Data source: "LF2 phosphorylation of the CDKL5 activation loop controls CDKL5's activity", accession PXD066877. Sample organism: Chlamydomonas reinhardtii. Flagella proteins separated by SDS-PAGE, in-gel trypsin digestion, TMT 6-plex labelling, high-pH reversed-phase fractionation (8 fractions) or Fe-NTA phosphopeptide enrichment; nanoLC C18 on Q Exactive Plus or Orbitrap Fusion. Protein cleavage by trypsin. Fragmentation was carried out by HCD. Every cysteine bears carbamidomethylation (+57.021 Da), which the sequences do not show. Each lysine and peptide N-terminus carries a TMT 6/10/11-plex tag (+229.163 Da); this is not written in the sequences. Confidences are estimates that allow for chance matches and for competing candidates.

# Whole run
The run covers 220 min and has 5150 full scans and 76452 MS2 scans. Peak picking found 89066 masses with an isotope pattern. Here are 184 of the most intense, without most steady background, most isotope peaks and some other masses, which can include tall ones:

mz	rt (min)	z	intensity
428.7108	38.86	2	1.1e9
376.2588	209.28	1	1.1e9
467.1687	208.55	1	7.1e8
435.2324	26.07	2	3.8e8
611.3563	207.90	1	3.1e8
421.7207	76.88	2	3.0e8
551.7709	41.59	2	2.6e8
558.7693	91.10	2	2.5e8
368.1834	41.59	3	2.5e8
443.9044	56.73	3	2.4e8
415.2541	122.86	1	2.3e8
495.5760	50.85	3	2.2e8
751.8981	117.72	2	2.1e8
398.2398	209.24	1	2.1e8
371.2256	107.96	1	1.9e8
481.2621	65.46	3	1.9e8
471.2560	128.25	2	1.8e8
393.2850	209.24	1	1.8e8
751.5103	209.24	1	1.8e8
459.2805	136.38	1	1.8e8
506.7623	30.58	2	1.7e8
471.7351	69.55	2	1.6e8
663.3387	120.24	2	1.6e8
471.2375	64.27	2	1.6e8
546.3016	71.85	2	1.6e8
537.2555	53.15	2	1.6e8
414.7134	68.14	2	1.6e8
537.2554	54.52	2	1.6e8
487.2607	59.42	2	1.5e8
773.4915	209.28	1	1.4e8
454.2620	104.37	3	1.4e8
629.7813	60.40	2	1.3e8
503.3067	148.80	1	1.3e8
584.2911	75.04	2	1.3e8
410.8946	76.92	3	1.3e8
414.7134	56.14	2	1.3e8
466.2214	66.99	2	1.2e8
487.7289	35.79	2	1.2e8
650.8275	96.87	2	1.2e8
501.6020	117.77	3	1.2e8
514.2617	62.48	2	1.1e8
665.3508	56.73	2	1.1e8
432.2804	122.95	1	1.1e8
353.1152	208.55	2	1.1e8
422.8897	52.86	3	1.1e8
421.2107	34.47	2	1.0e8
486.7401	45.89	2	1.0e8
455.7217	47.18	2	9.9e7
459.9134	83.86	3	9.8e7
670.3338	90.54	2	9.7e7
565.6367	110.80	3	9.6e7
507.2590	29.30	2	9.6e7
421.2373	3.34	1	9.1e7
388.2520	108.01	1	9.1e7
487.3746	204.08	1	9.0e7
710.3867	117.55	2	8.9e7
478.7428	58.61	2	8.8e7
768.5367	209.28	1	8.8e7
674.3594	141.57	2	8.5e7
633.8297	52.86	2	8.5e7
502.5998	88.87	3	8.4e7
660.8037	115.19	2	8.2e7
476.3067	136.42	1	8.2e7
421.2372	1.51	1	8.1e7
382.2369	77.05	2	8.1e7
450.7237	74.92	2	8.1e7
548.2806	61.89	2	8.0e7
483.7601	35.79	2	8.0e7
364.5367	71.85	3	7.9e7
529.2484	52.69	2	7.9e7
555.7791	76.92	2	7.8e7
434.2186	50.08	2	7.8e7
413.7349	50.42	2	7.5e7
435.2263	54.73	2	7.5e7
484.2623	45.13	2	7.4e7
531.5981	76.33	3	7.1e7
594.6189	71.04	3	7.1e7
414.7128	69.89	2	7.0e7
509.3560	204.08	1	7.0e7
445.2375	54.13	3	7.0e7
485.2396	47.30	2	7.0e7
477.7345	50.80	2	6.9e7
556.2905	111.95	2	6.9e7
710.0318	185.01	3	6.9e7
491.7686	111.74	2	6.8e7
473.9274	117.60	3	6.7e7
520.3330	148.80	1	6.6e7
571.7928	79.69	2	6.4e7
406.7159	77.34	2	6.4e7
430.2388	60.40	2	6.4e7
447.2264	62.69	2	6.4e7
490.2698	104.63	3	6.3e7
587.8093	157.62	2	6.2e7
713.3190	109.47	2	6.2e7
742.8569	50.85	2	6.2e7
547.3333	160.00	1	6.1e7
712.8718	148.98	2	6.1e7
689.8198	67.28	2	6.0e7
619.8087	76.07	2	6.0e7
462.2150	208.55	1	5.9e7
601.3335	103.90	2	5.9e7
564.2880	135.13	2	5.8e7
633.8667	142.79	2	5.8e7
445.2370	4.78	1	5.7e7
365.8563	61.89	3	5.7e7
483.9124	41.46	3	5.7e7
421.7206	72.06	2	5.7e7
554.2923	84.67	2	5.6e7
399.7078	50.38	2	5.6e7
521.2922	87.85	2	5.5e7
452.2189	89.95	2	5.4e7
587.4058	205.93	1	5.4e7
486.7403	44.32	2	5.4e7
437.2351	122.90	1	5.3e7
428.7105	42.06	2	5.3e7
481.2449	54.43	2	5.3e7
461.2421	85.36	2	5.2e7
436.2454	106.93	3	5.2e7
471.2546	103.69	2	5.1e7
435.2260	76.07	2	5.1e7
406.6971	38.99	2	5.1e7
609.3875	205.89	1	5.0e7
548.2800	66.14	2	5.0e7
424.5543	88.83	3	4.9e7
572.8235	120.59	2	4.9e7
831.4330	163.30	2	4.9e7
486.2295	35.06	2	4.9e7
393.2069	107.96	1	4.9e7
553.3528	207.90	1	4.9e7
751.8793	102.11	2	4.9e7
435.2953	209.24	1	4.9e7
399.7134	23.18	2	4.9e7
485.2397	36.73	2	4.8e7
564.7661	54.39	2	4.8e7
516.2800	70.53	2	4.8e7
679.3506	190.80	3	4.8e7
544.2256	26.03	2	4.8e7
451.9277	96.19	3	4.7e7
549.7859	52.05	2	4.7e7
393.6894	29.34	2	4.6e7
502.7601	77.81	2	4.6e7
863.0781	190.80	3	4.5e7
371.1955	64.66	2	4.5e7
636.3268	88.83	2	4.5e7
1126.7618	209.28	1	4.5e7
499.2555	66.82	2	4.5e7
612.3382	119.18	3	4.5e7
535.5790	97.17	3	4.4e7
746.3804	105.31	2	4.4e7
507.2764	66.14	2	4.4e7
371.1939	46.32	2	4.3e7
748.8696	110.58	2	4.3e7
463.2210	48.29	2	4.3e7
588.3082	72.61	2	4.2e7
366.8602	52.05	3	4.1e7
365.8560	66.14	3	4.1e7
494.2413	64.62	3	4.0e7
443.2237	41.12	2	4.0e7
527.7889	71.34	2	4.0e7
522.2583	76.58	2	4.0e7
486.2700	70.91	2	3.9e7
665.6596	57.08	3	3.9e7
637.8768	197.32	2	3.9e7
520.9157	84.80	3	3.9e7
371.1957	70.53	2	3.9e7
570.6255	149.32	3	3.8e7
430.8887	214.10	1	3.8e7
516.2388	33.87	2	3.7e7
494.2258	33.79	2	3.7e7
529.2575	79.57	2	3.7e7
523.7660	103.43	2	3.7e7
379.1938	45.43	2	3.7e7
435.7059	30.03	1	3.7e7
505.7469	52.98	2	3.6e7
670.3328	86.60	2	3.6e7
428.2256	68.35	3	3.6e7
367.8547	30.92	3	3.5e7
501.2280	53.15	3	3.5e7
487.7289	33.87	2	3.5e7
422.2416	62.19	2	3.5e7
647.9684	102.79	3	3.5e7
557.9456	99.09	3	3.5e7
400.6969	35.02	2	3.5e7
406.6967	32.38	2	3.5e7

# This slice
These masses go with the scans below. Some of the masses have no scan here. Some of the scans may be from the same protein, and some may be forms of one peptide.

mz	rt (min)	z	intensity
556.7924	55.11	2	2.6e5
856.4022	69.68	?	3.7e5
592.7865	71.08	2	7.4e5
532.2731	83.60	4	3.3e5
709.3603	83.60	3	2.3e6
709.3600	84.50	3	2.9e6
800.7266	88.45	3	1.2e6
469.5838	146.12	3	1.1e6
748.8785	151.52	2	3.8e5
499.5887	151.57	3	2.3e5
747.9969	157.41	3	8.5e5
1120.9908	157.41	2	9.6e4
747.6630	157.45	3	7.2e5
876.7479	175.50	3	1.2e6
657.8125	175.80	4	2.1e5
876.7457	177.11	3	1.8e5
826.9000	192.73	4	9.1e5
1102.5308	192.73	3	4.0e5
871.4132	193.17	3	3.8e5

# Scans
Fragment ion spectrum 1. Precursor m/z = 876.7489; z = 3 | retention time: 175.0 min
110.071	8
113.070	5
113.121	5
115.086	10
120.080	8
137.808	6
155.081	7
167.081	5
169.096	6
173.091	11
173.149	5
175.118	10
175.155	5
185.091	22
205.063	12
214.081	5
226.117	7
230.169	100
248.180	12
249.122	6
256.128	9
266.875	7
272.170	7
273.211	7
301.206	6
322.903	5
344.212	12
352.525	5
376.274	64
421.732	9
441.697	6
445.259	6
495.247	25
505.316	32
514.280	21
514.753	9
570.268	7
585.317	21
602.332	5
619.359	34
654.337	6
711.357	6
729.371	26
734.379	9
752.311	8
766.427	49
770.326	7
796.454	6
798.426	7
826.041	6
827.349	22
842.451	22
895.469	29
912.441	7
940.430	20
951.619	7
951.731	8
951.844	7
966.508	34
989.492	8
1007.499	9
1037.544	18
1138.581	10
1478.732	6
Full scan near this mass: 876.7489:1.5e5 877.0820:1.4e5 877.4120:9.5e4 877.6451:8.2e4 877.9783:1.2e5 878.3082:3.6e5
Matched peaks: 376.274 [y1 +K], 505.316 [y2 +E], 619.359 [y3 +N], 766.427 [y4 +F], 895.469 [y5 +E], 966.508 [y6 +A], 1037.544 [y7 +A], 1138.581 [y8 +T], 344.212 [b1 +N], 445.259 [b2 +T], 770.326 [b5 +S(+79.97)AS], 827.349 [b6 +G], 940.430 [b7 +L], 602.332 [y3-NH3], 514.280 [b3-H3PO4], 585.317 [b4-H3PO4], 752.311 [b5-H2O], 729.371 [b6-H3PO4], 842.451 [b7-H3PO4], 989.492 [b8-H3PO4], 912.441 [a7], 155.081 [internal AT-H2O], 173.091 [internal AT], 205.063 [internal M(+15.99)G], 120.080 [F immonium], 230.169 [whole tag]
Call: NTS(+79.97)ASGLM(+15.99)GSSATTAAEFNEK [0.95]
Source protein: Uncharacterized protein (CHLRE_06g308000v5, A0A2K3DRH4)

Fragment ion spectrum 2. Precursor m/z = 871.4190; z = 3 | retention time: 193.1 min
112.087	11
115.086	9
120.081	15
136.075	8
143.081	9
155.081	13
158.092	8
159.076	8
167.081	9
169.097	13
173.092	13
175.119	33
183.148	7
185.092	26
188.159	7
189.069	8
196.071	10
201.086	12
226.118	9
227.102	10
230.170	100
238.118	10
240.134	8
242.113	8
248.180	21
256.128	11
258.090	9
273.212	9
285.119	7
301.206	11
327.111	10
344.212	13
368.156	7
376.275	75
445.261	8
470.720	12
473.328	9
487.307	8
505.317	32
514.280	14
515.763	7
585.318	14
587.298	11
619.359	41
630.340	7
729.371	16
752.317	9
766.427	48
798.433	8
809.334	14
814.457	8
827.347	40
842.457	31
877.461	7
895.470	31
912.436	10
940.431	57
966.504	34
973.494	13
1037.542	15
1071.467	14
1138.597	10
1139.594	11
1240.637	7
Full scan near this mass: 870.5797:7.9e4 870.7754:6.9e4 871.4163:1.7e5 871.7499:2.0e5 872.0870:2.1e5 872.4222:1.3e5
Against scan 1, the neutral mass is about 15.99 Da lighter. Shared peaks include that scan's y1, y2, y3, y4, y5, y6, y7 and y8.
Matched peaks: 376.275 [y1 +K], 505.317 [y2 +E], 619.359 [y3 +N], 766.427 [y4 +F], 895.470 [y5 +E], 966.504 [y6 +A], 1037.542 [y7 +A], 1138.597 [y8 +T], 344.212 [b1 +N], 445.261 [b2 +T], 827.347 [b6], 940.431 [b7 +L], 1071.467 [b8 +M], 487.307 [y2-H2O], 877.461 [y5-H2O], 514.280 [b3-H3PO4], 585.318 [b4-H3PO4], 752.317 [b5-H2O], 729.371 [b6-H3PO4], 809.334 [b6-H2O], 842.457 [b7-H3PO4], 973.494 [b8-H3PO4], 912.436 [a7], 115.086 [internal AA-CO], 143.081 [internal AA], 155.081 [internal AT-H2O], 159.076 [internal AS], 173.092 [internal AT], 189.069 [internal MG], 201.086 [internal AE], 120.081 [F immonium], 230.170 [whole tag], 1139.594 [y8 13C]
Call: NTS(+79.97)ASGLMGSSATTAAEFNEK [0.95]
Source protein: Uncharacterized protein (CHLRE_06g308000v5, A0A2K3DRH4)

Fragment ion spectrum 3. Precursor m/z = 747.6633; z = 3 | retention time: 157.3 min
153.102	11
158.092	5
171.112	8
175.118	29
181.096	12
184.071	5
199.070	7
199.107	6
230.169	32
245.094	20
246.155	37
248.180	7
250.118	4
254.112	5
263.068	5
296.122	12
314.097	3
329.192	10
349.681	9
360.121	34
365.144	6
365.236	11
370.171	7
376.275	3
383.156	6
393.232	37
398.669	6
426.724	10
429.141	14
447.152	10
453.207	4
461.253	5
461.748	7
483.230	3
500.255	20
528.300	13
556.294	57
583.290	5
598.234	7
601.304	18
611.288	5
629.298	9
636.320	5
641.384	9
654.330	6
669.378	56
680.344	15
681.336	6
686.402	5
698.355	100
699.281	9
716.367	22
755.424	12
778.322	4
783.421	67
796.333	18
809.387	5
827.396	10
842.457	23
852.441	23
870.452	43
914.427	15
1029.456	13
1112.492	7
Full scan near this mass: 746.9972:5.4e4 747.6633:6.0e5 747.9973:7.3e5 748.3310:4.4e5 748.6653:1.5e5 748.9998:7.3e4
Matched peaks: 175.118 [y1 +R], 246.155 [y2 +A], 598.234 [y5 +GNT(+79.97)], 699.281 [y6 +T], 796.333 [y7 +P], 398.669 [y7²⁺], 393.232 [b1 +Y], 556.294 [b2 +Y], 669.378 [b3 +L], 783.421 [b4 +N], 870.452 [b5 +S], 158.092 [y1-NH3], 329.192 [y3-H3PO4], 500.255 [y5-H3PO4], 601.304 [y6-H3PO4], 698.355 [y7-H3PO4], 778.322 [y7-H2O], 349.681 [y7-H3PO4²⁺], 827.396 [y8-H3PO4], 914.427 [y9-H3PO4], 1029.456 [y10-H3PO4], 852.441 [b5-H2O], 365.236 [a1], 528.300 [a2], 641.384 [a3], 755.424 [a4], 842.457 [a5], 171.112 [internal PT-CO], 181.096 [internal PT-H2O], 199.107 [internal PT], 245.094 [internal PM(+15.99)], 263.068 [internal M(+15.99)D], 360.121 [internal PM(+15.99)D], 370.171 [internal PTGN], 447.152 [internal SPM(+15.99)D], 230.169 [whole tag]
Call: YYLNSPM(+15.99)DSEPTGNT(+79.97)AR [0.99]
Source protein: Uncharacterized protein (CHLRE_02g092800v5, A8I9F3)

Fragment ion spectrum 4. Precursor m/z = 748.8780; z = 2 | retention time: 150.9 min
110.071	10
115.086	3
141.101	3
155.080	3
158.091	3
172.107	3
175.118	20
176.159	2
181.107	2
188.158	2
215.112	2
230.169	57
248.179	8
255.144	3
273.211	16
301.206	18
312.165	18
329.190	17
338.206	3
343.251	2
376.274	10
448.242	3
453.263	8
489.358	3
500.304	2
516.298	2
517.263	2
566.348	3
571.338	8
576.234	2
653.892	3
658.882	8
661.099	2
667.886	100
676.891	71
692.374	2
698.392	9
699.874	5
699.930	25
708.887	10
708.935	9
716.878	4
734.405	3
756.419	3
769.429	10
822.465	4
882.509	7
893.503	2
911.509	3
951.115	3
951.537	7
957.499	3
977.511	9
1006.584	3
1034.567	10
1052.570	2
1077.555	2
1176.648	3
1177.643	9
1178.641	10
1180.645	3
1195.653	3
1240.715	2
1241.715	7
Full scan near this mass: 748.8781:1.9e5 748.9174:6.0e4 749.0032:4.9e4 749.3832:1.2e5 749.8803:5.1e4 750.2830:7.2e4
Matched peaks: 175.118 [y1 +R], 329.190 [y3 +PG], 698.392 [y8], 769.429 [y9 +A], 882.509 [y10 +L], 301.206 [b1 +A], 448.242 [b2 +M(+15.99)], 158.091 [y1-NH3], 215.112 [y2-NH3], 312.165 [y3-NH3], 951.537 [y11-H3PO4], 517.263 [b3-H3PO4], 957.499 [b9-H3PO4], 273.211 [a1], 716.878 [precursor-CH4SO²⁺], 230.169 [whole tag]
Call: AM(+15.99)S(+79.97)LAGAGALPGR [0.99]
Source protein: Uncharacterized protein (CHLRE_06g308000v5, A0A2K3DRH4)

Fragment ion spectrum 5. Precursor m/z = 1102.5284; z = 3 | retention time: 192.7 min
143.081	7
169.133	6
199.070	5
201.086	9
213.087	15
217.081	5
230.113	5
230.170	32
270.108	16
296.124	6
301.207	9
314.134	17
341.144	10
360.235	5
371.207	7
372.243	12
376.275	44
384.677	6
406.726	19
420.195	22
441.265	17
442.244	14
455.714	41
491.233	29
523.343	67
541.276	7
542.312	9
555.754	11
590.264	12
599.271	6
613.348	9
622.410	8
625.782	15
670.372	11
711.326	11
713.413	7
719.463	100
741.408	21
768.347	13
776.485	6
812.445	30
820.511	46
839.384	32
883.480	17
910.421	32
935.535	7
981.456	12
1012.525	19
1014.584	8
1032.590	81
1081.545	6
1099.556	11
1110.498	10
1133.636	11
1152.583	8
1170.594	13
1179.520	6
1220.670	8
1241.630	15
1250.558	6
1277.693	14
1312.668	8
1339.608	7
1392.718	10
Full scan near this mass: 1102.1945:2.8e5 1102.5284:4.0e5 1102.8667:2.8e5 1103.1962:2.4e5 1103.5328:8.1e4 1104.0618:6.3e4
Matched peaks: 376.275 [y1 +K], 523.343 [y2 +F], 622.410 [y3 +V], 719.463 [y4 +P], 360.235 [y4²⁺], 820.511 [y5 +T], 935.535 [y6 +D], 1032.590 [y7 +P], 1133.636 [y8 +T], 1220.670 [y9 +S], 1277.693 [y10 +G], 1392.718 [y11 +N(+0.98)], 301.207 [b1 +A], 372.243 [b2 +A], 711.326 [b5 +S(+79.97)TA], 768.347 [b6 +G], 839.384 [b7 +A], 910.421 [b8 +A], 981.456 [b9 +A], 1110.498 [b10 +E], 1339.608 [b13 +SAA], 1014.584 [y7-H2O], 441.265 [b3-H3PO4], 542.312 [b4-H3PO4], 613.348 [b5-H3PO4], 670.372 [b6-H3PO4], 741.408 [b7-H3PO4], 812.445 [b8-H3PO4], 883.480 [b9-H3PO4], 1012.525 [b10-H3PO4], 1099.556 [b11-H3PO4], 1179.520 [b11-H2O], 1170.594 [b12-H3PO4], 1250.558 [b12-H2O], 1241.630 [b13-H3PO4], 1312.668 [b14-H3PO4], 143.081 [internal AA], 199.070 [internal ES-H2O], 201.086 [internal AE], 213.087 [internal PD], 217.081 [internal ES], 230.113 [internal TAG], 296.124 [internal TPD-H2O], 314.134 [internal TPD], 230.170 [whole tag]
Call: AAS(+79.97)TAGAAAESAAATESGGAN(+0.98)GSTPDTPVFK via the M+1 peak [0.90]
Source protein: Uncharacterized protein (CHLRE_06g308000v5, A0A2K3DRH4)

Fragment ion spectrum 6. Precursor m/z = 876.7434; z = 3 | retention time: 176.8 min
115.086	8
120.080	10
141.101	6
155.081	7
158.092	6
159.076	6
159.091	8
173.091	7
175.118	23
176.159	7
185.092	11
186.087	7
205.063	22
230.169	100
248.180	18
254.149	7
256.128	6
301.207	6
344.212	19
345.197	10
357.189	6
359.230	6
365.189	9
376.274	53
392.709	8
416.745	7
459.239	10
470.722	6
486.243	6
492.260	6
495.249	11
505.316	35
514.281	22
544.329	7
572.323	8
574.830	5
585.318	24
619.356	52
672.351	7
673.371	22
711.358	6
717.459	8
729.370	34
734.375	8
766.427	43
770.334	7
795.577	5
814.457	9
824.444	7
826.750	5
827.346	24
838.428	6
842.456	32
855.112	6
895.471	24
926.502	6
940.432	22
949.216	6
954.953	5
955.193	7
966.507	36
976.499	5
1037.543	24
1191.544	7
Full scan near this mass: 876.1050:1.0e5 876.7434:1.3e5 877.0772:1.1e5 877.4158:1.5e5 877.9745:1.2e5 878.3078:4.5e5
Same precursor as scan 1, but 2 min later. Recurring here: that scan's b7, y1, y2, y3, y4, y5, y6 and y7.
Matched peaks: 376.274 [y1 +K], 505.316 [y2 +E], 619.356 [y3 +N], 766.427 [y4 +F], 895.471 [y5 +E], 966.507 [y6 +A], 1037.543 [y7 +A], 344.212 [b1 +N], 827.346 [b6], 940.432 [b7 +L], 514.281 [b3-H3PO4], 585.318 [b4-H3PO4], 672.351 [b5-H3PO4], 729.370 [b6-H3PO4], 842.456 [b7-H3PO4], 155.081 [internal AT-H2O], 159.076 [internal AS], 173.091 [internal AT], 205.063 [internal M(+15.99)G], 120.080 [F immonium], 230.169 [whole tag]
Call: NTS(+79.97)ASGLM(+15.99)GSSATTAAEFNEK [0.60] / NT(+79.97)SASGLM(+15.99)GSSATTAAEFNEK [0.25] / NTSAS(+79.97)GLM(+15.99)GSSATTAAEFNEK [0.10]
These differ only in where the modification sits.
Source protein: Uncharacterized protein (CHLRE_06g308000v5, A0A2K3DRH4)

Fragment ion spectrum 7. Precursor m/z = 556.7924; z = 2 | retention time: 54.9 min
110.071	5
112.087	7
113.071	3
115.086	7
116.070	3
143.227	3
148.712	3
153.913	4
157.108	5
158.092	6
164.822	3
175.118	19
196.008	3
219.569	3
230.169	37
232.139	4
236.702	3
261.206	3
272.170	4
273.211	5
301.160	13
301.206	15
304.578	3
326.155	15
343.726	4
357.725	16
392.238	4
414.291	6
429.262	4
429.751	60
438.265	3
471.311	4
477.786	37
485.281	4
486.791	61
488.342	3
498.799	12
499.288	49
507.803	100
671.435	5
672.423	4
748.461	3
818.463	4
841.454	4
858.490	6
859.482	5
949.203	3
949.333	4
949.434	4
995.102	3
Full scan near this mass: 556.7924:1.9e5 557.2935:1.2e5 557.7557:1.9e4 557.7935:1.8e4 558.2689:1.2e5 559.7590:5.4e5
Matched peaks: 175.118 [y1 +R], 232.139 [y2 +G], 301.206 [b1 +A], 414.291 [b2 +L], 471.311 [b3 +G], 357.725 [b5²⁺ +SR], 157.108 [y1-H2O], 158.092 [y1-NH3], 301.160 [y3-H3PO4], 392.238 [b6-H3PO4²⁺], 273.211 [a1], 507.803 [precursor-H3PO4²⁺], 112.087 [R-NH3 immonium], 230.169 [whole tag]
Call: ALGSRS(+79.97)GR [0.55] / ALGS(+79.97)RSGR [0.05] / another sequence or form [0.40]
These differ only in where the modification sits.
Source protein: Uncharacterized protein (CHLRE_06g308000v5, A0A2K3DRH4), if the peptide is right

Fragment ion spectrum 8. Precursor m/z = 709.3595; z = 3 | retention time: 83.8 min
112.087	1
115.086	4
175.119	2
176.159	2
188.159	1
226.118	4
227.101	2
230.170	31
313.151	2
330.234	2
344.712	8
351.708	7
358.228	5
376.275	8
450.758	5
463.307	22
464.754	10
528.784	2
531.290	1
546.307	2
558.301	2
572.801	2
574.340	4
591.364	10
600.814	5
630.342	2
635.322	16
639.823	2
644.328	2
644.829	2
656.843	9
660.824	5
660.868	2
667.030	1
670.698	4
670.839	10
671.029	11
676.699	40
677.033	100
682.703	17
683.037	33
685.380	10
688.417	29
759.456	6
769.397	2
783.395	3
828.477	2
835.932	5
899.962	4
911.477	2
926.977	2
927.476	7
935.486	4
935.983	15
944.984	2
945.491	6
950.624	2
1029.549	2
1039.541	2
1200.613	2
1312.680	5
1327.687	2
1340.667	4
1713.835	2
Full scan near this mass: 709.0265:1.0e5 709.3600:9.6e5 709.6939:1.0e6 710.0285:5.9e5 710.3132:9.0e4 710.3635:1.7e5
Matched peaks: 376.275 [y1 +K], 463.307 [y2 +S], 591.364 [y3 +Q], 688.417 [y4 +P], 344.712 [y4²⁺], 759.456 [y5 +A], 358.228 [b1 +Q], 546.307 [b3 +TS], 351.708 [b4²⁺ +R], 464.754 [b6²⁺ +PE], 528.784 [b8²⁺ +AG], 1200.613 [b10 +SG], 600.814 [b10²⁺], 574.340 [y3-NH3], 828.477 [y6-H3PO4], 1029.549 [y9-H3PO4], 835.932 [y15-H3PO4²⁺], 685.380 [b4-NH3], 911.477 [b6-NH3], 1039.541 [b8-NH3], 635.322 [b11-H3PO4²⁺], 1340.667 [b12-H3PO4], 670.839 [b12-H3PO4²⁺], 783.395 [b14-H3PO4²⁺], 330.234 [a1], 676.699 [precursor-H3PO4³⁺], 226.118 [internal PQ], 227.101 [internal PE], 313.151 [internal PQS], 112.087 [R-NH3 immonium], 230.170 [whole tag]
Call: QTSRPEAGSGS(+79.97)APQSK [0.98]
Source protein: Uncharacterized protein (CHLRE_02g092800v5, A8I9F3)

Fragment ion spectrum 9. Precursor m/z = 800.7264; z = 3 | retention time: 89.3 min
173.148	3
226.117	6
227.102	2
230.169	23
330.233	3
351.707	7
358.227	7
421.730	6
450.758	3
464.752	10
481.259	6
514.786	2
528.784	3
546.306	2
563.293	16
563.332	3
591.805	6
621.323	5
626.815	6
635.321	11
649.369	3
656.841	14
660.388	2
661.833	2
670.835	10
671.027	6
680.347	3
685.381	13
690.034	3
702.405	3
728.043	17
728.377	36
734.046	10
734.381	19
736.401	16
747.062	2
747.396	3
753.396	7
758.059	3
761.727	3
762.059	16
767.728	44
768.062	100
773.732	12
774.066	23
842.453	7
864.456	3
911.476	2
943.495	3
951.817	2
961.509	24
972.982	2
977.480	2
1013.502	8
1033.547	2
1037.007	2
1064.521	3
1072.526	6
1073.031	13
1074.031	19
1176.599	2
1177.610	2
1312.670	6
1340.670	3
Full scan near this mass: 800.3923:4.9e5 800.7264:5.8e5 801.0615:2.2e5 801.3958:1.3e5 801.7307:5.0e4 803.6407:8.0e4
Matched peaks: 649.369 [y4], 736.401 [y5 +S], 864.456 [y6 +Q], 961.509 [y7 +P], 481.259 [y7²⁺], 1176.599 [y10 +GSA], 358.227 [b1 +Q], 546.306 [b3 +TS], 702.405 [b4 +R], 351.707 [b4²⁺], 464.752 [b6²⁺ +PE], 528.784 [b8²⁺ +AG], 943.495 [y7-H2O], 685.381 [b4-NH3], 911.476 [b6-NH3], 563.293 [b9-H3PO4²⁺], 591.805 [b10-H3PO4²⁺], 635.321 [b11-H3PO4²⁺], 1340.670 [b12-H3PO4], 670.835 [b12-H3PO4²⁺], 1074.031 [b17-H2O²⁺], 330.233 [a1], 767.728 [precursor-H3PO4³⁺], 842.453 [internal PQSKGD], 230.169 [whole tag], 768.062 [precursor-H3PO4³⁺ 13C], 1177.610 [y10 13C]
Call: QTSRPEAGS(+79.97)GSAPQSKGDT via the M+1 peak [0.99]
Source protein: Uncharacterized protein (CHLRE_02g092800v5, A8I9F3)

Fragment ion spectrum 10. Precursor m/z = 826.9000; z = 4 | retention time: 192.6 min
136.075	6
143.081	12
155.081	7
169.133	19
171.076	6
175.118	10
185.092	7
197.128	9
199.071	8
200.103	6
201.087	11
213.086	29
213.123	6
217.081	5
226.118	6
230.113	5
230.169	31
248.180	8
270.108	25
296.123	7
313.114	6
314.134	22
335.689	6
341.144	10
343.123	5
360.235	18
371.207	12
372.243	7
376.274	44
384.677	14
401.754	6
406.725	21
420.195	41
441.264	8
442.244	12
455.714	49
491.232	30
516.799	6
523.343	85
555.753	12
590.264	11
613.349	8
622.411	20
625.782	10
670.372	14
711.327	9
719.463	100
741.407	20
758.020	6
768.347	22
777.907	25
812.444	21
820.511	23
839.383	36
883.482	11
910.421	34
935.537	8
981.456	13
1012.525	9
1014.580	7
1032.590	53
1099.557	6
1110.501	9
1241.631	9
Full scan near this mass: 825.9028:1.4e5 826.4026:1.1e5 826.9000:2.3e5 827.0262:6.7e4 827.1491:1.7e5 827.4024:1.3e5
Matched peaks: 376.274 [y1 +K], 523.343 [y2 +F], 622.411 [y3 +V], 719.463 [y4 +P], 360.235 [y4²⁺], 820.511 [y5 +T], 935.537 [y6 +D], 1032.590 [y7 +P], 516.799 [y7²⁺], 372.243 [b2 +AA], 711.327 [b5 +S(+79.97)TA], 768.347 [b6 +G], 839.383 [b7 +A], 910.421 [b8 +A], 981.456 [b9 +A], 1110.501 [b10 +E], 401.754 [y5-H2O²⁺], 1014.580 [y7-H2O], 441.264 [b3-H3PO4], 613.349 [b5-H3PO4], 670.372 [b6-H3PO4], 741.407 [b7-H3PO4], 812.444 [b8-H3PO4], 883.482 [b9-H3PO4], 1012.525 [b10-H3PO4], 1099.557 [b11-H3PO4], 1241.631 [b13-H3PO4], 143.081 [internal AA], 169.133 [internal PV-CO], 185.092 [internal PD-CO], 197.128 [internal PV], 199.071 [internal ES-H2O], 200.103 [internal AGA], 201.087 [internal AE], 213.086 [internal PD], 217.081 [internal ES], 230.113 [internal TAG], 296.123 [internal TPD-H2O], 314.134 [internal TPD], 230.169 [whole tag]
Call: AAS(+79.97)TAGAAAESAAATESGGANGSTPDTPVFK via the M+1 peak [0.60] / AAS(+79.97)TAGAAAESAAATESGGAN(+0.98)GSTPDTPVFK [0.25] / AAST(+79.97)AGAAAESAAATESGGANGSTPDTPVFK via the M+1 peak [0.10]
Source protein: Uncharacterized protein (CHLRE_06g308000v5, A0A2K3DRH4)

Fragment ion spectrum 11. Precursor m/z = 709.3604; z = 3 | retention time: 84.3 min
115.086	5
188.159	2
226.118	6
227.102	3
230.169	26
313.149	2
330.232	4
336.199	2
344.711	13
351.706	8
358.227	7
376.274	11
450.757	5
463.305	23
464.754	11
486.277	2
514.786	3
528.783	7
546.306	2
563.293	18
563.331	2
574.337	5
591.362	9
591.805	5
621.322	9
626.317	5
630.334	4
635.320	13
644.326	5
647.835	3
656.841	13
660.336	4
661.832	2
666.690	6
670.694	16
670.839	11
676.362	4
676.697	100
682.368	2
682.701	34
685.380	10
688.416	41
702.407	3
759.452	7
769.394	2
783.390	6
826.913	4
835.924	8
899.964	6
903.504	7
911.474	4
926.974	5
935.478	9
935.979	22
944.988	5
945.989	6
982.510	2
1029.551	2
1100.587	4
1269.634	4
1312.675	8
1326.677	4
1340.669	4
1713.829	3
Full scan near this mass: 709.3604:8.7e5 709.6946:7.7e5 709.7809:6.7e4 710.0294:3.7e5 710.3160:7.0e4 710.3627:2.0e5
The same precursor as scan 8. A modification may sit on another residue here, which would move the fragments between the two sites. The peaks in common include that scan's b6²⁺, b8²⁺, y1, y2, y3, y4, y4²⁺ and y5.
Matched peaks: 376.274 [y1 +K], 463.305 [y2 +S], 591.362 [y3 +Q], 688.416 [y4 +P], 344.711 [y4²⁺], 759.452 [y5 +A], 903.504 [y7 +GS], 358.227 [b1 +Q], 546.306 [b3 +TS], 702.407 [b4 +R], 351.706 [b4²⁺], 464.754 [b6²⁺ +PE], 528.783 [b8²⁺ +AG], 574.337 [y3-NH3], 336.199 [y4-NH3²⁺], 1029.551 [y9-H3PO4], 1100.587 [y10-H3PO4], 1326.677 [y12-H3PO4], 685.380 [b4-NH3], 911.474 [b6-NH3], 982.510 [b7-NH3], 563.293 [b9-H3PO4²⁺], 591.805 [b10-H3PO4²⁺], 1269.634 [b11-H3PO4], 635.320 [b11-H3PO4²⁺], 1340.669 [b12-H3PO4], 670.839 [b12-H3PO4²⁺], 783.390 [b14-H3PO4²⁺], 826.913 [b15-H3PO4²⁺], 330.232 [a1], 676.697 [precursor-H3PO4³⁺], 226.118 [internal PQ], 227.102 [internal PE], 313.149 [internal PQS], 230.169 [whole tag]
Call: QTSRPEAGS(+79.97)GSAPQSK [0.99]
Source protein: Uncharacterized protein (CHLRE_02g092800v5, A8I9F3)

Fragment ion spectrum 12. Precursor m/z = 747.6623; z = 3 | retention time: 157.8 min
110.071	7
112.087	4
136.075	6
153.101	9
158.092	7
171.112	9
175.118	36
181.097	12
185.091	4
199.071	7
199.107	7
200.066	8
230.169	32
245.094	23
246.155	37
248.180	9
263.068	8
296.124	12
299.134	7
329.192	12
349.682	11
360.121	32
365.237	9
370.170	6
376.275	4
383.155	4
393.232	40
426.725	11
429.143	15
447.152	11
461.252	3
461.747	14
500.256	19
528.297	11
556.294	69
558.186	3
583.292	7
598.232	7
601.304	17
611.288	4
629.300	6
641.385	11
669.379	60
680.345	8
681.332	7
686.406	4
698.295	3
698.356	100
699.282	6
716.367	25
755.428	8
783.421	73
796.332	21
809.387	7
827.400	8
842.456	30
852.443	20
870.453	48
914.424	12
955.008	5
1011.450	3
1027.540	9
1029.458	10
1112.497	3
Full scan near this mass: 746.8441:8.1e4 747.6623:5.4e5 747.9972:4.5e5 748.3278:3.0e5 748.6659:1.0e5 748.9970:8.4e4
Same precursor as scan 3. Shared peaks include scan 3's b3, b4, b5, y1, y2, y5, y6 and y7.
Matched peaks: 175.118 [y1 +R], 246.155 [y2 +A], 598.232 [y5 +GNT(+79.97)], 699.282 [y6 +T], 796.332 [y7 +P], 393.232 [b1 +Y], 556.294 [b2 +Y], 669.379 [b3 +L], 783.421 [b4 +N], 870.453 [b5 +S], 158.092 [y1-NH3], 329.192 [y3-H3PO4], 500.256 [y5-H3PO4], 601.304 [y6-H3PO4], 698.356 [y7-H3PO4], 349.682 [y7-H3PO4²⁺], 827.400 [y8-H3PO4], 914.424 [y9-H3PO4], 1029.458 [y10-H3PO4], 852.443 [b5-H2O], 365.237 [a1], 528.297 [a2], 641.385 [a3], 755.428 [a4], 842.456 [a5], 171.112 [internal PT-CO], 181.097 [internal PT-H2O], 185.091 [internal SP], 199.107 [internal PT], 245.094 [internal PM(+15.99)], 263.068 [internal M(+15.99)D], 299.134 [internal NSP], 360.121 [internal PM(+15.99)D], 370.170 [internal PTGN], 447.152 [internal SPM(+15.99)D], 112.087 [R-NH3 immonium], 136.075 [Y immonium], 230.169 [whole tag]
Call: YYLNSPM(+15.99)DSEPTGNT(+79.97)AR [0.99]
Source protein: Uncharacterized protein (CHLRE_02g092800v5, A8I9F3)

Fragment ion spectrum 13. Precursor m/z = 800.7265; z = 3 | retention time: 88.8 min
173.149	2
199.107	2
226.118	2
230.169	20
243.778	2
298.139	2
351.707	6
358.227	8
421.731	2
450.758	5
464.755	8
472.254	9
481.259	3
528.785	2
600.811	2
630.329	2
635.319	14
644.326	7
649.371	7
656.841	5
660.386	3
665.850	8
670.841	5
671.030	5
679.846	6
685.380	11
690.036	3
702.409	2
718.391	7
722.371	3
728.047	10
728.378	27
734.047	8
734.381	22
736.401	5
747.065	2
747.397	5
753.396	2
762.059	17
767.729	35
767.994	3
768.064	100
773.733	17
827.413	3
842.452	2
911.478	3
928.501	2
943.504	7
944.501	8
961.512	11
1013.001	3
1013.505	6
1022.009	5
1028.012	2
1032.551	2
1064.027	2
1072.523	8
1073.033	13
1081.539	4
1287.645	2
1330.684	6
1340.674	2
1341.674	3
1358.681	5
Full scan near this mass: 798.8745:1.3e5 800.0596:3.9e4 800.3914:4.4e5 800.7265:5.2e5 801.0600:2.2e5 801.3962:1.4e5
Matched peaks: 649.371 [y4], 736.401 [y5 +S], 961.512 [y7 +PQ], 481.259 [y7²⁺], 1032.551 [y8 +A], 358.227 [b1 +Q], 702.409 [b4 +TSR], 351.707 [b4²⁺], 928.501 [b6 +PE], 464.755 [b6²⁺], 528.785 [b8²⁺ +AG], 600.811 [b10²⁺ +SG], 718.391 [y5-H2O], 943.504 [y7-H2O], 472.254 [y7-H2O²⁺], 685.380 [b4-NH3], 911.478 [b6-NH3], 635.319 [b11-H3PO4²⁺], 1340.674 [b12-H3PO4], 670.841 [b12-H3PO4²⁺], 767.729 [precursor-H3PO4³⁺], 298.139 [internal PEA], 842.452 [internal PQSKGD], 230.169 [whole tag], 768.064 [precursor-H3PO4³⁺ 13C], 944.501 [y7-H2O 13C], 1341.674 [b12-H3PO4 13C]
Call: QTSRPEAGSGS(+79.97)APQSKGDT via the M+1 peak [0.75] / QTSRPEAGSGSAPQS(+79.97)KGDT via the M+1 peak [0.15] / QTSRPEAGS(+79.97)GSAPQSKGDT via the M+1 peak [0.05]
These differ only in where the modification sits.
Source protein: Uncharacterized protein (CHLRE_02g092800v5, A8I9F3)

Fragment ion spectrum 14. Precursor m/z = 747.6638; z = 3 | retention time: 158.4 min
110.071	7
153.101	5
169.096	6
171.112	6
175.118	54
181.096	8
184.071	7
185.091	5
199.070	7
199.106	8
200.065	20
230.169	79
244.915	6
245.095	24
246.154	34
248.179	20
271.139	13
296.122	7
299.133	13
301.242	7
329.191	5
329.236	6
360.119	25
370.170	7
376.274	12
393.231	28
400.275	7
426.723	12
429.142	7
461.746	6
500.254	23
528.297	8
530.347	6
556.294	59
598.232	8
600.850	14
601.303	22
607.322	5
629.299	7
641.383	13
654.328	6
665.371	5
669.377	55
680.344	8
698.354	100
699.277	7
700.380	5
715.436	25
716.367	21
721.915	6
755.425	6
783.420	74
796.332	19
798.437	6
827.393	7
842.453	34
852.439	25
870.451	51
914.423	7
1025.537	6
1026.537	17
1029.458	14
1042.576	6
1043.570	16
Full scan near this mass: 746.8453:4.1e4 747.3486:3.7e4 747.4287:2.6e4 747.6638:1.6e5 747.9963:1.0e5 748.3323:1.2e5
The same precursor as scan 3. Shared peaks include that scan's b3, b4, b5, y1, y2, y5, y6 and y7.
Matched peaks: 175.118 [y1 +R], 246.154 [y2 +A], 598.232 [y5 +GNT(+79.97)], 699.277 [y6 +T], 796.332 [y7 +P], 393.231 [b1 +Y], 556.294 [b2 +Y], 669.377 [b3 +L], 783.420 [b4 +N], 870.451 [b5 +S], 329.191 [y3-H3PO4], 500.254 [y5-H3PO4], 601.303 [y6-H3PO4], 698.354 [y7-H3PO4], 827.393 [y8-H3PO4], 914.423 [y9-H3PO4], 1029.458 [y10-H3PO4], 852.439 [b5-H2O], 528.297 [a2], 641.383 [a3], 755.425 [a4], 842.453 [a5], 171.112 [internal PT-CO], 181.096 [internal PT-H2O], 185.091 [internal SP], 199.106 [internal PT], 245.095 [internal PM(+15.99)], 299.133 [internal NSP], 360.119 [internal PM(+15.99)D], 370.170 [internal PTGN], 230.169 [whole tag]
Call: YYLNSPM(+15.99)DSEPTGNT(+79.97)AR [0.99]
Source protein: Uncharacterized protein (CHLRE_02g092800v5, A8I9F3)

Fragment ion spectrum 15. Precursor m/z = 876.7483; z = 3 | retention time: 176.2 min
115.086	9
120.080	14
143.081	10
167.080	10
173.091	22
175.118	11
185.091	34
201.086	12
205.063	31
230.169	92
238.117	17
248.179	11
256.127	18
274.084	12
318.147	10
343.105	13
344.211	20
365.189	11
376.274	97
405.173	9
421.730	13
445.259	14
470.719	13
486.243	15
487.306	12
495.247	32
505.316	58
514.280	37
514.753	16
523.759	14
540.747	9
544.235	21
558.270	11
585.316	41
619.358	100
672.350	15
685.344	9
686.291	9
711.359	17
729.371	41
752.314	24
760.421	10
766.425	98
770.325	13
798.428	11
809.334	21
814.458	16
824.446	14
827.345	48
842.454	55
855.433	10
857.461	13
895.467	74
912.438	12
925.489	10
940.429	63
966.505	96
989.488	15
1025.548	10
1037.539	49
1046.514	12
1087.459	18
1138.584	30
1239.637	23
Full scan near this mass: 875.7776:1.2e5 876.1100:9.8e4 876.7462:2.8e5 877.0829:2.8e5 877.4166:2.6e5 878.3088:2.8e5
The same precursor as scan 1. Recurring here: that scan's y1, y2, y3, y4, y5, y6, y7 and y8.
Matched peaks: 376.274 [y1 +K], 505.316 [y2 +E], 619.358 [y3 +N], 766.425 [y4 +F], 895.467 [y5 +E], 966.505 [y6 +A], 1037.539 [y7 +A], 1138.584 [y8 +T], 1239.637 [y9 +T], 344.211 [b1 +N], 445.259 [b2 +T], 770.325 [b5 +S(+79.97)AS], 827.345 [b6 +G], 940.429 [b7 +L], 1087.459 [b8 +M(+15.99)], 487.306 [y2-H2O], 514.280 [b3-H3PO4], 585.316 [b4-H3PO4], 672.350 [b5-H3PO4], 752.314 [b5-H2O], 729.371 [b6-H3PO4], 809.334 [b6-H2O], 842.454 [b7-H3PO4], 989.488 [b8-H3PO4], 1046.514 [b9-H3PO4], 912.438 [a7], 115.086 [internal AA-CO], 143.081 [internal AA], 173.091 [internal AT], 201.086 [internal AE], 205.063 [internal M(+15.99)G], 318.147 [internal GLM(+15.99)], 120.080 [F immonium], 230.169 [whole tag]
Call: NTS(+79.97)ASGLM(+15.99)GSSATTAAEFNEK [0.95]
Source protein: Uncharacterized protein (CHLRE_06g308000v5, A0A2K3DRH4)

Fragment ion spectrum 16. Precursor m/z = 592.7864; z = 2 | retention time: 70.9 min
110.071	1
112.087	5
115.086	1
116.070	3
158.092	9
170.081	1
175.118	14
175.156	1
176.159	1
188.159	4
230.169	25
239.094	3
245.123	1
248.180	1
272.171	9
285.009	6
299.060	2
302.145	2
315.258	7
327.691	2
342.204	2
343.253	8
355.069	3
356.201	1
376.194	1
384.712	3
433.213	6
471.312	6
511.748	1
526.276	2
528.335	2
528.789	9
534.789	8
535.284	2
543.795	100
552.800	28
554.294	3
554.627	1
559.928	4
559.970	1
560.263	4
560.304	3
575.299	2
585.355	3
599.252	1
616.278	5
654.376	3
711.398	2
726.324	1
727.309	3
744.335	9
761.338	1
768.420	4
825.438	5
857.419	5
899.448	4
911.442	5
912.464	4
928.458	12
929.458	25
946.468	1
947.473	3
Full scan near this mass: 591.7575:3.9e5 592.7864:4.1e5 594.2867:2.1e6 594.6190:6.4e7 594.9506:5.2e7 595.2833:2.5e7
Matched peaks: 175.118 [y1 +R], 376.194 [y4 +GGS], 433.213 [y5 +G], 343.253 [b1 +L], 471.312 [b2 +Q], 528.335 [b3 +G], 585.355 [b4 +G], 158.092 [y1-NH3], 245.123 [y2-NH3], 302.145 [y3-NH3], 616.278 [y8-H3PO4], 744.335 [y9-H3PO4], 654.376 [b5-H3PO4], 711.398 [b6-H3PO4], 768.420 [b7-H3PO4], 825.438 [b8-H3PO4], 912.464 [b9-H3PO4], 315.258 [a1], 543.795 [precursor-H3PO4²⁺], 112.087 [R-NH3 immonium], 230.169 [whole tag]
Call: LQGGS(+79.97)GGGSR [0.99]
Source protein: Flagellar associated protein (CHLRE_01g053360v5, A0A2K3E887)

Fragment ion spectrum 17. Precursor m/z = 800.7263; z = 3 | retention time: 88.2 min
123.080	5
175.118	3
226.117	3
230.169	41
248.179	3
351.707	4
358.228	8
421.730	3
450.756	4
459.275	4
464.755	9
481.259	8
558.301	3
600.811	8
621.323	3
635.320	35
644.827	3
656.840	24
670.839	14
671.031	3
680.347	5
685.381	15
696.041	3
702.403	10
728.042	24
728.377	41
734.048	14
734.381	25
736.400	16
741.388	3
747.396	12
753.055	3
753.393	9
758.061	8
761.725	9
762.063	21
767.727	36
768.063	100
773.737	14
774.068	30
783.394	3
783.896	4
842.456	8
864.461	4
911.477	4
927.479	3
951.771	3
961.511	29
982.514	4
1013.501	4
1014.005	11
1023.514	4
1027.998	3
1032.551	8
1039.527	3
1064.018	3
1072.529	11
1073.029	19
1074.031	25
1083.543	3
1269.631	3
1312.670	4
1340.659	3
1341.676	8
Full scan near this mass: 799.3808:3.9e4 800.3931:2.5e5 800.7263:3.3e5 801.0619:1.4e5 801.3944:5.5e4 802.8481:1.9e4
Matched peaks: 736.400 [y5], 864.461 [y6 +Q], 961.511 [y7 +P], 481.259 [y7²⁺], 1032.551 [y8 +A], 358.228 [b1 +Q], 459.275 [b2 +T], 702.403 [b4 +SR], 351.707 [b4²⁺], 464.755 [b6²⁺ +PE], 600.811 [b10²⁺], 685.381 [b4-NH3], 911.477 [b6-NH3], 982.514 [b7-NH3], 1039.527 [b8-NH3], 1269.631 [b11-H3PO4], 635.320 [b11-H3PO4²⁺], 670.839 [b12-H3PO4²⁺], 783.394 [b14-H3PO4²⁺], 1074.031 [b17-H2O²⁺], 767.727 [precursor-H3PO4³⁺], 842.456 [internal PQSKGD], 230.169 [whole tag], 768.063 [precursor-H3PO4³⁺ 13C], 783.896 [b14-H3PO4²⁺ 13C]
Call: QTSRPEAGSGS(+79.97)APQSKGDT via the M+1 peak [0.90] / QTSRPEAGS(+79.97)GSAPQSKGDT via the M+1 peak [0.05]
These differ only in where the modification sits.
Source protein: Uncharacterized protein (CHLRE_02g092800v5, A8I9F3)

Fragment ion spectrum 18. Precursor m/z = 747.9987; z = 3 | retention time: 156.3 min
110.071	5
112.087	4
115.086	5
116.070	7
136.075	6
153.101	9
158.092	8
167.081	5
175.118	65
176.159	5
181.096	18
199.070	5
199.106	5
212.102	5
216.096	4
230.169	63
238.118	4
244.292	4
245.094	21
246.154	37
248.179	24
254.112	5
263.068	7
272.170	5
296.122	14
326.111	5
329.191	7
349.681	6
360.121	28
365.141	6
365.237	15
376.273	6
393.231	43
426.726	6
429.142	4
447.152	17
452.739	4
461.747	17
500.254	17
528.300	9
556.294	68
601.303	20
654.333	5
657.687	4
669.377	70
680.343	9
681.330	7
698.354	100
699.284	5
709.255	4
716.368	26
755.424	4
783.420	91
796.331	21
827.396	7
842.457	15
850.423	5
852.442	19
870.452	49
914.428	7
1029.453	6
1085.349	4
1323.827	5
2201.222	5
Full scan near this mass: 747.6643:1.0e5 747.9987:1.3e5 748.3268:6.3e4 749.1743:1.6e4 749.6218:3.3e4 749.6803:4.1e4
Matched peaks: 175.118 [y1 +R], 246.154 [y2 +A], 699.284 [y6], 796.331 [y7 +P], 393.231 [b1 +Y], 556.294 [b2 +Y], 669.377 [b3 +L], 783.420 [b4 +N], 870.452 [b5 +S], 158.092 [y1-NH3], 329.191 [y3-H3PO4], 500.254 [y5-H3PO4], 601.303 [y6-H3PO4], 698.354 [y7-H3PO4], 349.681 [y7-H3PO4²⁺], 827.396 [y8-H3PO4], 914.428 [y9-H3PO4], 1029.453 [y10-H3PO4], 852.442 [b5-H2O], 365.237 [a1], 528.300 [a2], 755.424 [a4], 842.457 [a5], 181.096 [internal PT-H2O], 199.106 [internal PT], 245.094 [internal PM(+15.99)], 263.068 [internal M(+15.99)D], 360.121 [internal PM(+15.99)D], 447.152 [internal SPM(+15.99)D], 112.087 [R-NH3 immonium], 136.075 [Y immonium], 230.169 [whole tag]
Call: YYLNSPM(+15.99)DSEPTGNT(+79.97)AR via the M+1 peak [0.99]
Source protein: Uncharacterized protein (CHLRE_02g092800v5, A8I9F3)

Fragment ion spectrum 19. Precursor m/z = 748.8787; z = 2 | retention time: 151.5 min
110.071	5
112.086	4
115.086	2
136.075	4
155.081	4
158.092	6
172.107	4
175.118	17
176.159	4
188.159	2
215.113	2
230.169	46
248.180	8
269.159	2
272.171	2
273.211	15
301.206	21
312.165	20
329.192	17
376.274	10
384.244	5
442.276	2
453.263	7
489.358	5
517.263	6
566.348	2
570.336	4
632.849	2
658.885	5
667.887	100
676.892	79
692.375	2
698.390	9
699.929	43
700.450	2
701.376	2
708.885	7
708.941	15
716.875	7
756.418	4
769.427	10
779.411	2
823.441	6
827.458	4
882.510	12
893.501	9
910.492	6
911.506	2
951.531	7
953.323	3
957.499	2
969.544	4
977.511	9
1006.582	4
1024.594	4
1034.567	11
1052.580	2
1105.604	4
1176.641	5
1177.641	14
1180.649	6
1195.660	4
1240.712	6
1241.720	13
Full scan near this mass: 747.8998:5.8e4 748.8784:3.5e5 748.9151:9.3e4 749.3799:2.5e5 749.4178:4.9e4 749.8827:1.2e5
The same precursor as scan 4. Recurring here: that scan's b1, y1, y3, y8, y9 and y10.
Matched peaks: 175.118 [y1 +R], 329.192 [y3 +PG], 442.276 [y4 +L], 570.336 [y6 +GA], 698.390 [y8 +GA], 769.427 [y9 +A], 882.510 [y10 +L], 301.206 [b1 +A], 158.092 [y1-NH3], 215.113 [y2-NH3], 312.165 [y3-NH3], 951.531 [y11-H3PO4], 384.244 [b2-CH4SO], 517.263 [b3-H3PO4], 701.376 [b5-H3PO4], 957.499 [b9-H3PO4], 273.211 [a1], 716.875 [precursor-CH4SO²⁺], 112.086 [R-NH3 immonium], 230.169 [whole tag]
Call: AM(+15.99)S(+79.97)LAGAGALPGR [0.99]
Source protein: Uncharacterized protein (CHLRE_06g308000v5, A0A2K3DRH4)

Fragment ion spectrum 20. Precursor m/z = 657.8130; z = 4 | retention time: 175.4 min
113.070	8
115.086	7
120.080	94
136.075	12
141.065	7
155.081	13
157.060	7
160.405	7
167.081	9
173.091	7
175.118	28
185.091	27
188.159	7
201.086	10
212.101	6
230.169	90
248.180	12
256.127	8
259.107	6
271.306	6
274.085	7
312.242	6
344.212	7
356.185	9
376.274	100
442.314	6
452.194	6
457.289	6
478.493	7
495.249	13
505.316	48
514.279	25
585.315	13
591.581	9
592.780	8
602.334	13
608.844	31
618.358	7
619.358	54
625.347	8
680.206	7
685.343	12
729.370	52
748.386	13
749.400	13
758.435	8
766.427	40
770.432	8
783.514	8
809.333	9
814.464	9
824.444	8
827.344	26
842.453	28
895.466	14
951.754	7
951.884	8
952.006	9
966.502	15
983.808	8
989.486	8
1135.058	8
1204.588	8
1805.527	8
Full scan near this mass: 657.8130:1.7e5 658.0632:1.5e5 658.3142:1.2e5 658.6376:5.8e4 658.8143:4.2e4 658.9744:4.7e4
Same neutral mass as scan 15, at another charge. The peaks in common include scan 15's b1, b6, y1, y2, y3, y4, y5 and y6.
Matched peaks: 376.274 [y1 +K], 505.316 [y2 +E], 619.358 [y3 +N], 766.427 [y4 +F], 895.466 [y5 +E], 966.502 [y6 +A], 344.212 [b1 +N], 827.344 [b6], 602.334 [y3-NH3], 749.400 [y4-NH3], 514.279 [b3-H3PO4], 585.315 [b4-H3PO4], 729.370 [b6-H3PO4], 809.333 [b6-H2O], 842.453 [b7-H3PO4], 989.486 [b8-H3PO4], 155.081 [internal AT-H2O], 173.091 [internal AT], 201.086 [internal AE], 120.080 [F immonium], 230.169 [whole tag]
Call: NTS(+79.97)ASGLM(+15.99)GSSATTAAEFNEK [0.50] / NT(+79.97)SASGLM(+15.99)GSSATTAAEFNEK [0.45]
These differ only in where the modification sits.
Source protein: Uncharacterized protein (CHLRE_06g308000v5, A0A2K3DRH4)

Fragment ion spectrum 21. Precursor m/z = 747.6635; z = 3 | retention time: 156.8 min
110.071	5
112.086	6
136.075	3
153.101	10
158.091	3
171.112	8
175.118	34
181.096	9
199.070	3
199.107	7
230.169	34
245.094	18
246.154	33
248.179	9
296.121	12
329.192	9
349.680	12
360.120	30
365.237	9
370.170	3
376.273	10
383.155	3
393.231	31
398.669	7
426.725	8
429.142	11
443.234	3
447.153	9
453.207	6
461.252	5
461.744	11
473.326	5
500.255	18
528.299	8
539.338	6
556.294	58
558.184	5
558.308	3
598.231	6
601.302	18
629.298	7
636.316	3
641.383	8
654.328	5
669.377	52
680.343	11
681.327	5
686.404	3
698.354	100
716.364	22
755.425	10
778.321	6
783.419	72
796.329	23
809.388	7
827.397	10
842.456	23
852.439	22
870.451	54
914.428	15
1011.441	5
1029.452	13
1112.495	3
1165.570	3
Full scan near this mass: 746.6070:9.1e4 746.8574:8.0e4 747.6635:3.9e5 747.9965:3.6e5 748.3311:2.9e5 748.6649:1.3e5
The same precursor as scan 3. Recurring here: scan 3's b3, b4, b5, y1, y2, y5, y7 and y7²⁺.
Matched peaks: 175.118 [y1 +R], 246.154 [y2 +A], 598.231 [y5 +GNT(+79.97)], 796.329 [y7 +PT], 398.669 [y7²⁺], 393.231 [b1 +Y], 556.294 [b2 +Y], 669.377 [b3 +L], 783.419 [b4 +N], 870.451 [b5 +S], 158.091 [y1-NH3], 329.192 [y3-H3PO4], 443.234 [y4-H3PO4], 500.255 [y5-H3PO4], 601.302 [y6-H3PO4], 698.354 [y7-H3PO4], 778.321 [y7-H2O], 349.680 [y7-H3PO4²⁺], 827.397 [y8-H3PO4], 914.428 [y9-H3PO4], 1029.452 [y10-H3PO4], 852.439 [b5-H2O], 1165.570 [b8-CH4SO], 365.237 [a1], 528.299 [a2], 641.383 [a3], 755.425 [a4], 842.456 [a5], 171.112 [internal PT-CO], 181.096 [internal PT-H2O], 199.107 [internal PT], 245.094 [internal PM(+15.99)], 360.120 [internal PM(+15.99)D], 370.170 [internal PTGN], 447.153 [internal SPM(+15.99)D], 112.086 [R-NH3 immonium], 136.075 [Y immonium], 230.169 [whole tag]
Call: YYLNSPM(+15.99)DSEPTGNT(+79.97)AR [0.99]
Source protein: Uncharacterized protein (CHLRE_02g092800v5, A8I9F3)

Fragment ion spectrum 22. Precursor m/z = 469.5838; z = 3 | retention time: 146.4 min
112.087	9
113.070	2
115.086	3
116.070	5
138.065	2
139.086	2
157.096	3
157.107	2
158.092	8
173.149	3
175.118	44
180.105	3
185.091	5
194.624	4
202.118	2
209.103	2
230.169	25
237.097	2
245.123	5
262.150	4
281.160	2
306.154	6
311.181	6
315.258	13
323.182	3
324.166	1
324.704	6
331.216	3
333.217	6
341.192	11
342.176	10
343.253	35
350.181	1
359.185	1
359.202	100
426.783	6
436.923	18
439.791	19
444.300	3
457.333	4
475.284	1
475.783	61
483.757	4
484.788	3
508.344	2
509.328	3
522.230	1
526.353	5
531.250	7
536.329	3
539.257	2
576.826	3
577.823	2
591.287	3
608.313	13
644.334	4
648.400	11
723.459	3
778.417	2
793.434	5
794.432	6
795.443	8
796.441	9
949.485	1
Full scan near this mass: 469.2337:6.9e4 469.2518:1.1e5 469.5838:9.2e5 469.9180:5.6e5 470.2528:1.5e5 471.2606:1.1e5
Matched peaks: 175.118 [y1 +R], 262.150 [y2 +S], 359.202 [y3 +P], 180.105 [y3²⁺], 531.250 [y5 +GD], 644.334 [y6 +L], 343.253 [b1 +L], 157.107 [y1-H2O], 158.092 [y1-NH3], 245.123 [y2-NH3], 341.192 [y3-H2O], 342.176 [y3-NH3], 483.757 [y9-H3PO4²⁺], 509.328 [b3-H3PO4], 333.217 [b4-H3PO4²⁺], 475.783 [b7-H3PO4²⁺], 315.258 [a1], 436.923 [precursor-H3PO4³⁺], 157.096 [internal PS-CO], 185.091 [internal PS], 112.087 [R-NH3 immonium], 230.169 [whole tag]
Call: LPS(+79.97)RLGDPSR [0.99]
Source protein: Uncharacterized protein (CHLRE_06g308000v5, A0A2K3DRH4)

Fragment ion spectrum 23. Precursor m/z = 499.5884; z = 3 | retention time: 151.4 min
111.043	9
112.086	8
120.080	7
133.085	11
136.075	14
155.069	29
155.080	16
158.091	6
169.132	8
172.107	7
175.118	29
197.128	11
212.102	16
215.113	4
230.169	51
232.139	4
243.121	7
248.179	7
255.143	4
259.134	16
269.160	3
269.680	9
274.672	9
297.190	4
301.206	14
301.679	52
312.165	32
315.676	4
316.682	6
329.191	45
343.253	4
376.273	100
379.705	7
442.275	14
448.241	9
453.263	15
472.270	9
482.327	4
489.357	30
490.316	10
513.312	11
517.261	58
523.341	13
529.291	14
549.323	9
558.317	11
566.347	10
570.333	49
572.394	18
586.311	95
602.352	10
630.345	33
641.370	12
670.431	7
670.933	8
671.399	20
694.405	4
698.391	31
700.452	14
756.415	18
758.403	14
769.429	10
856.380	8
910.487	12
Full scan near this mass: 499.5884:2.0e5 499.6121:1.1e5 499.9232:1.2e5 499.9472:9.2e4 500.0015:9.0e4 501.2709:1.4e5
The same neutral mass as scan 19, at another charge and at about the same time. The peaks in common include that scan's b1, y1, y3, y4, y6, y8 and y9.
Matched peaks: 175.118 [y1 +R], 232.139 [y2 +G], 329.191 [y3 +P], 442.275 [y4 +L], 513.312 [y5 +A], 570.333 [y6 +G], 641.370 [y7 +A], 698.391 [y8 +G], 769.429 [y9 +A], 301.206 [b1 +A], 448.241 [b2 +M(+15.99)], 856.380 [b6], 158.091 [y1-NH3], 215.113 [y2-NH3], 312.165 [y3-NH3], 517.261 [b3-H3PO4], 630.345 [b4-H3PO4], 758.403 [b6-H3PO4], 112.086 [R-NH3 immonium], 230.169 [whole tag]
Call: AM(+15.99)S(+79.97)LAGAGALPGR [0.99]
Source protein: Uncharacterized protein (CHLRE_06g308000v5, A0A2K3DRH4)

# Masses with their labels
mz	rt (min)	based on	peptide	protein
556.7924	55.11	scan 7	ALGSRS(+79.97)GR (uncertain)	Uncharacterized protein (A0A2K3DRH4), if the peptide is right
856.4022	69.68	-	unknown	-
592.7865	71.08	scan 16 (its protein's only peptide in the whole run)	LQGGS(+79.97)GGGSR	Flagellar associated protein (A0A2K3E887) (rests on one peptide)
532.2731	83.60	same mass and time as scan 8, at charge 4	QTSRPEAGSGS(+79.97)APQSK	Uncharacterized protein (A8I9F3)
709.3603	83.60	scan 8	QTSRPEAGSGS(+79.97)APQSK	Uncharacterized protein (A8I9F3)
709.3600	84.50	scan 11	QTSRPEAGS(+79.97)GSAPQSK	Uncharacterized protein (A8I9F3)
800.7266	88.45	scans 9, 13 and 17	QTSRPEAGS(+79.97)GSAPQSKGDT via the M+1 peak	Uncharacterized protein (A8I9F3)
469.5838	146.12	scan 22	LPS(+79.97)RLGDPSR	Uncharacterized protein (A0A2K3DRH4)
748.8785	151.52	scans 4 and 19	AM(+15.99)S(+79.97)LAGAGALPGR	Uncharacterized protein (A0A2K3DRH4)
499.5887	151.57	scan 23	AM(+15.99)S(+79.97)LAGAGALPGR	Uncharacterized protein (A0A2K3DRH4)
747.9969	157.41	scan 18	YYLNSPM(+15.99)DSEPTGNT(+79.97)AR via the M+1 peak	Uncharacterized protein (A8I9F3)
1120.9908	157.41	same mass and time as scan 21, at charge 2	YYLNSPM(+15.99)DSEPTGNT(+79.97)AR	Uncharacterized protein (A8I9F3)
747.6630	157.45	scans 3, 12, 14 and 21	YYLNSPM(+15.99)DSEPTGNT(+79.97)AR	Uncharacterized protein (A8I9F3)
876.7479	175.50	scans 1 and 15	NTS(+79.97)ASGLM(+15.99)GSSATTAAEFNEK	Uncharacterized protein (A0A2K3DRH4)
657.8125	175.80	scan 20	NTS(+79.97)ASGLM(+15.99)GSSATTAAEFNEK (site uncertain)	Uncharacterized protein (A0A2K3DRH4)
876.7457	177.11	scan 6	NTS(+79.97)ASGLM(+15.99)GSSATTAAEFNEK (site uncertain)	Uncharacterized protein (A0A2K3DRH4)
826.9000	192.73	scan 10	AAS(+79.97)TAGAAAESAAATESGGANGSTPDTPVFK via the M+1 peak (modification uncertain)	Uncharacterized protein (A0A2K3DRH4)
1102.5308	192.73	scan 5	AAS(+79.97)TAGAAAESAAATESGGAN(+0.98)GSTPDTPVFK via the M+1 peak	Uncharacterized protein (A0A2K3DRH4)
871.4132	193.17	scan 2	NTS(+79.97)ASGLMGSSATTAAEFNEK	Uncharacterized protein (A0A2K3DRH4)

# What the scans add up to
- Scans 1, 2, 4, 5, 6, 10, 15, 19, 20, 22 and 23: 4 peptides of Uncharacterized protein (CHLRE_06g308000v5, A0A2K3DRH4). These scans cover residues 695-725, 922-934, 1438-1458 and 1589-1598 of its 1989 residues. Scan 7 may belong here too.
- Scans 3, 8, 9, 11, 12, 13, 14, 17, 18 and 21: 3 peptides of Uncharacterized protein (CHLRE_02g092800v5, A8I9F3). These scans cover residues 150-185 of its 185 residues.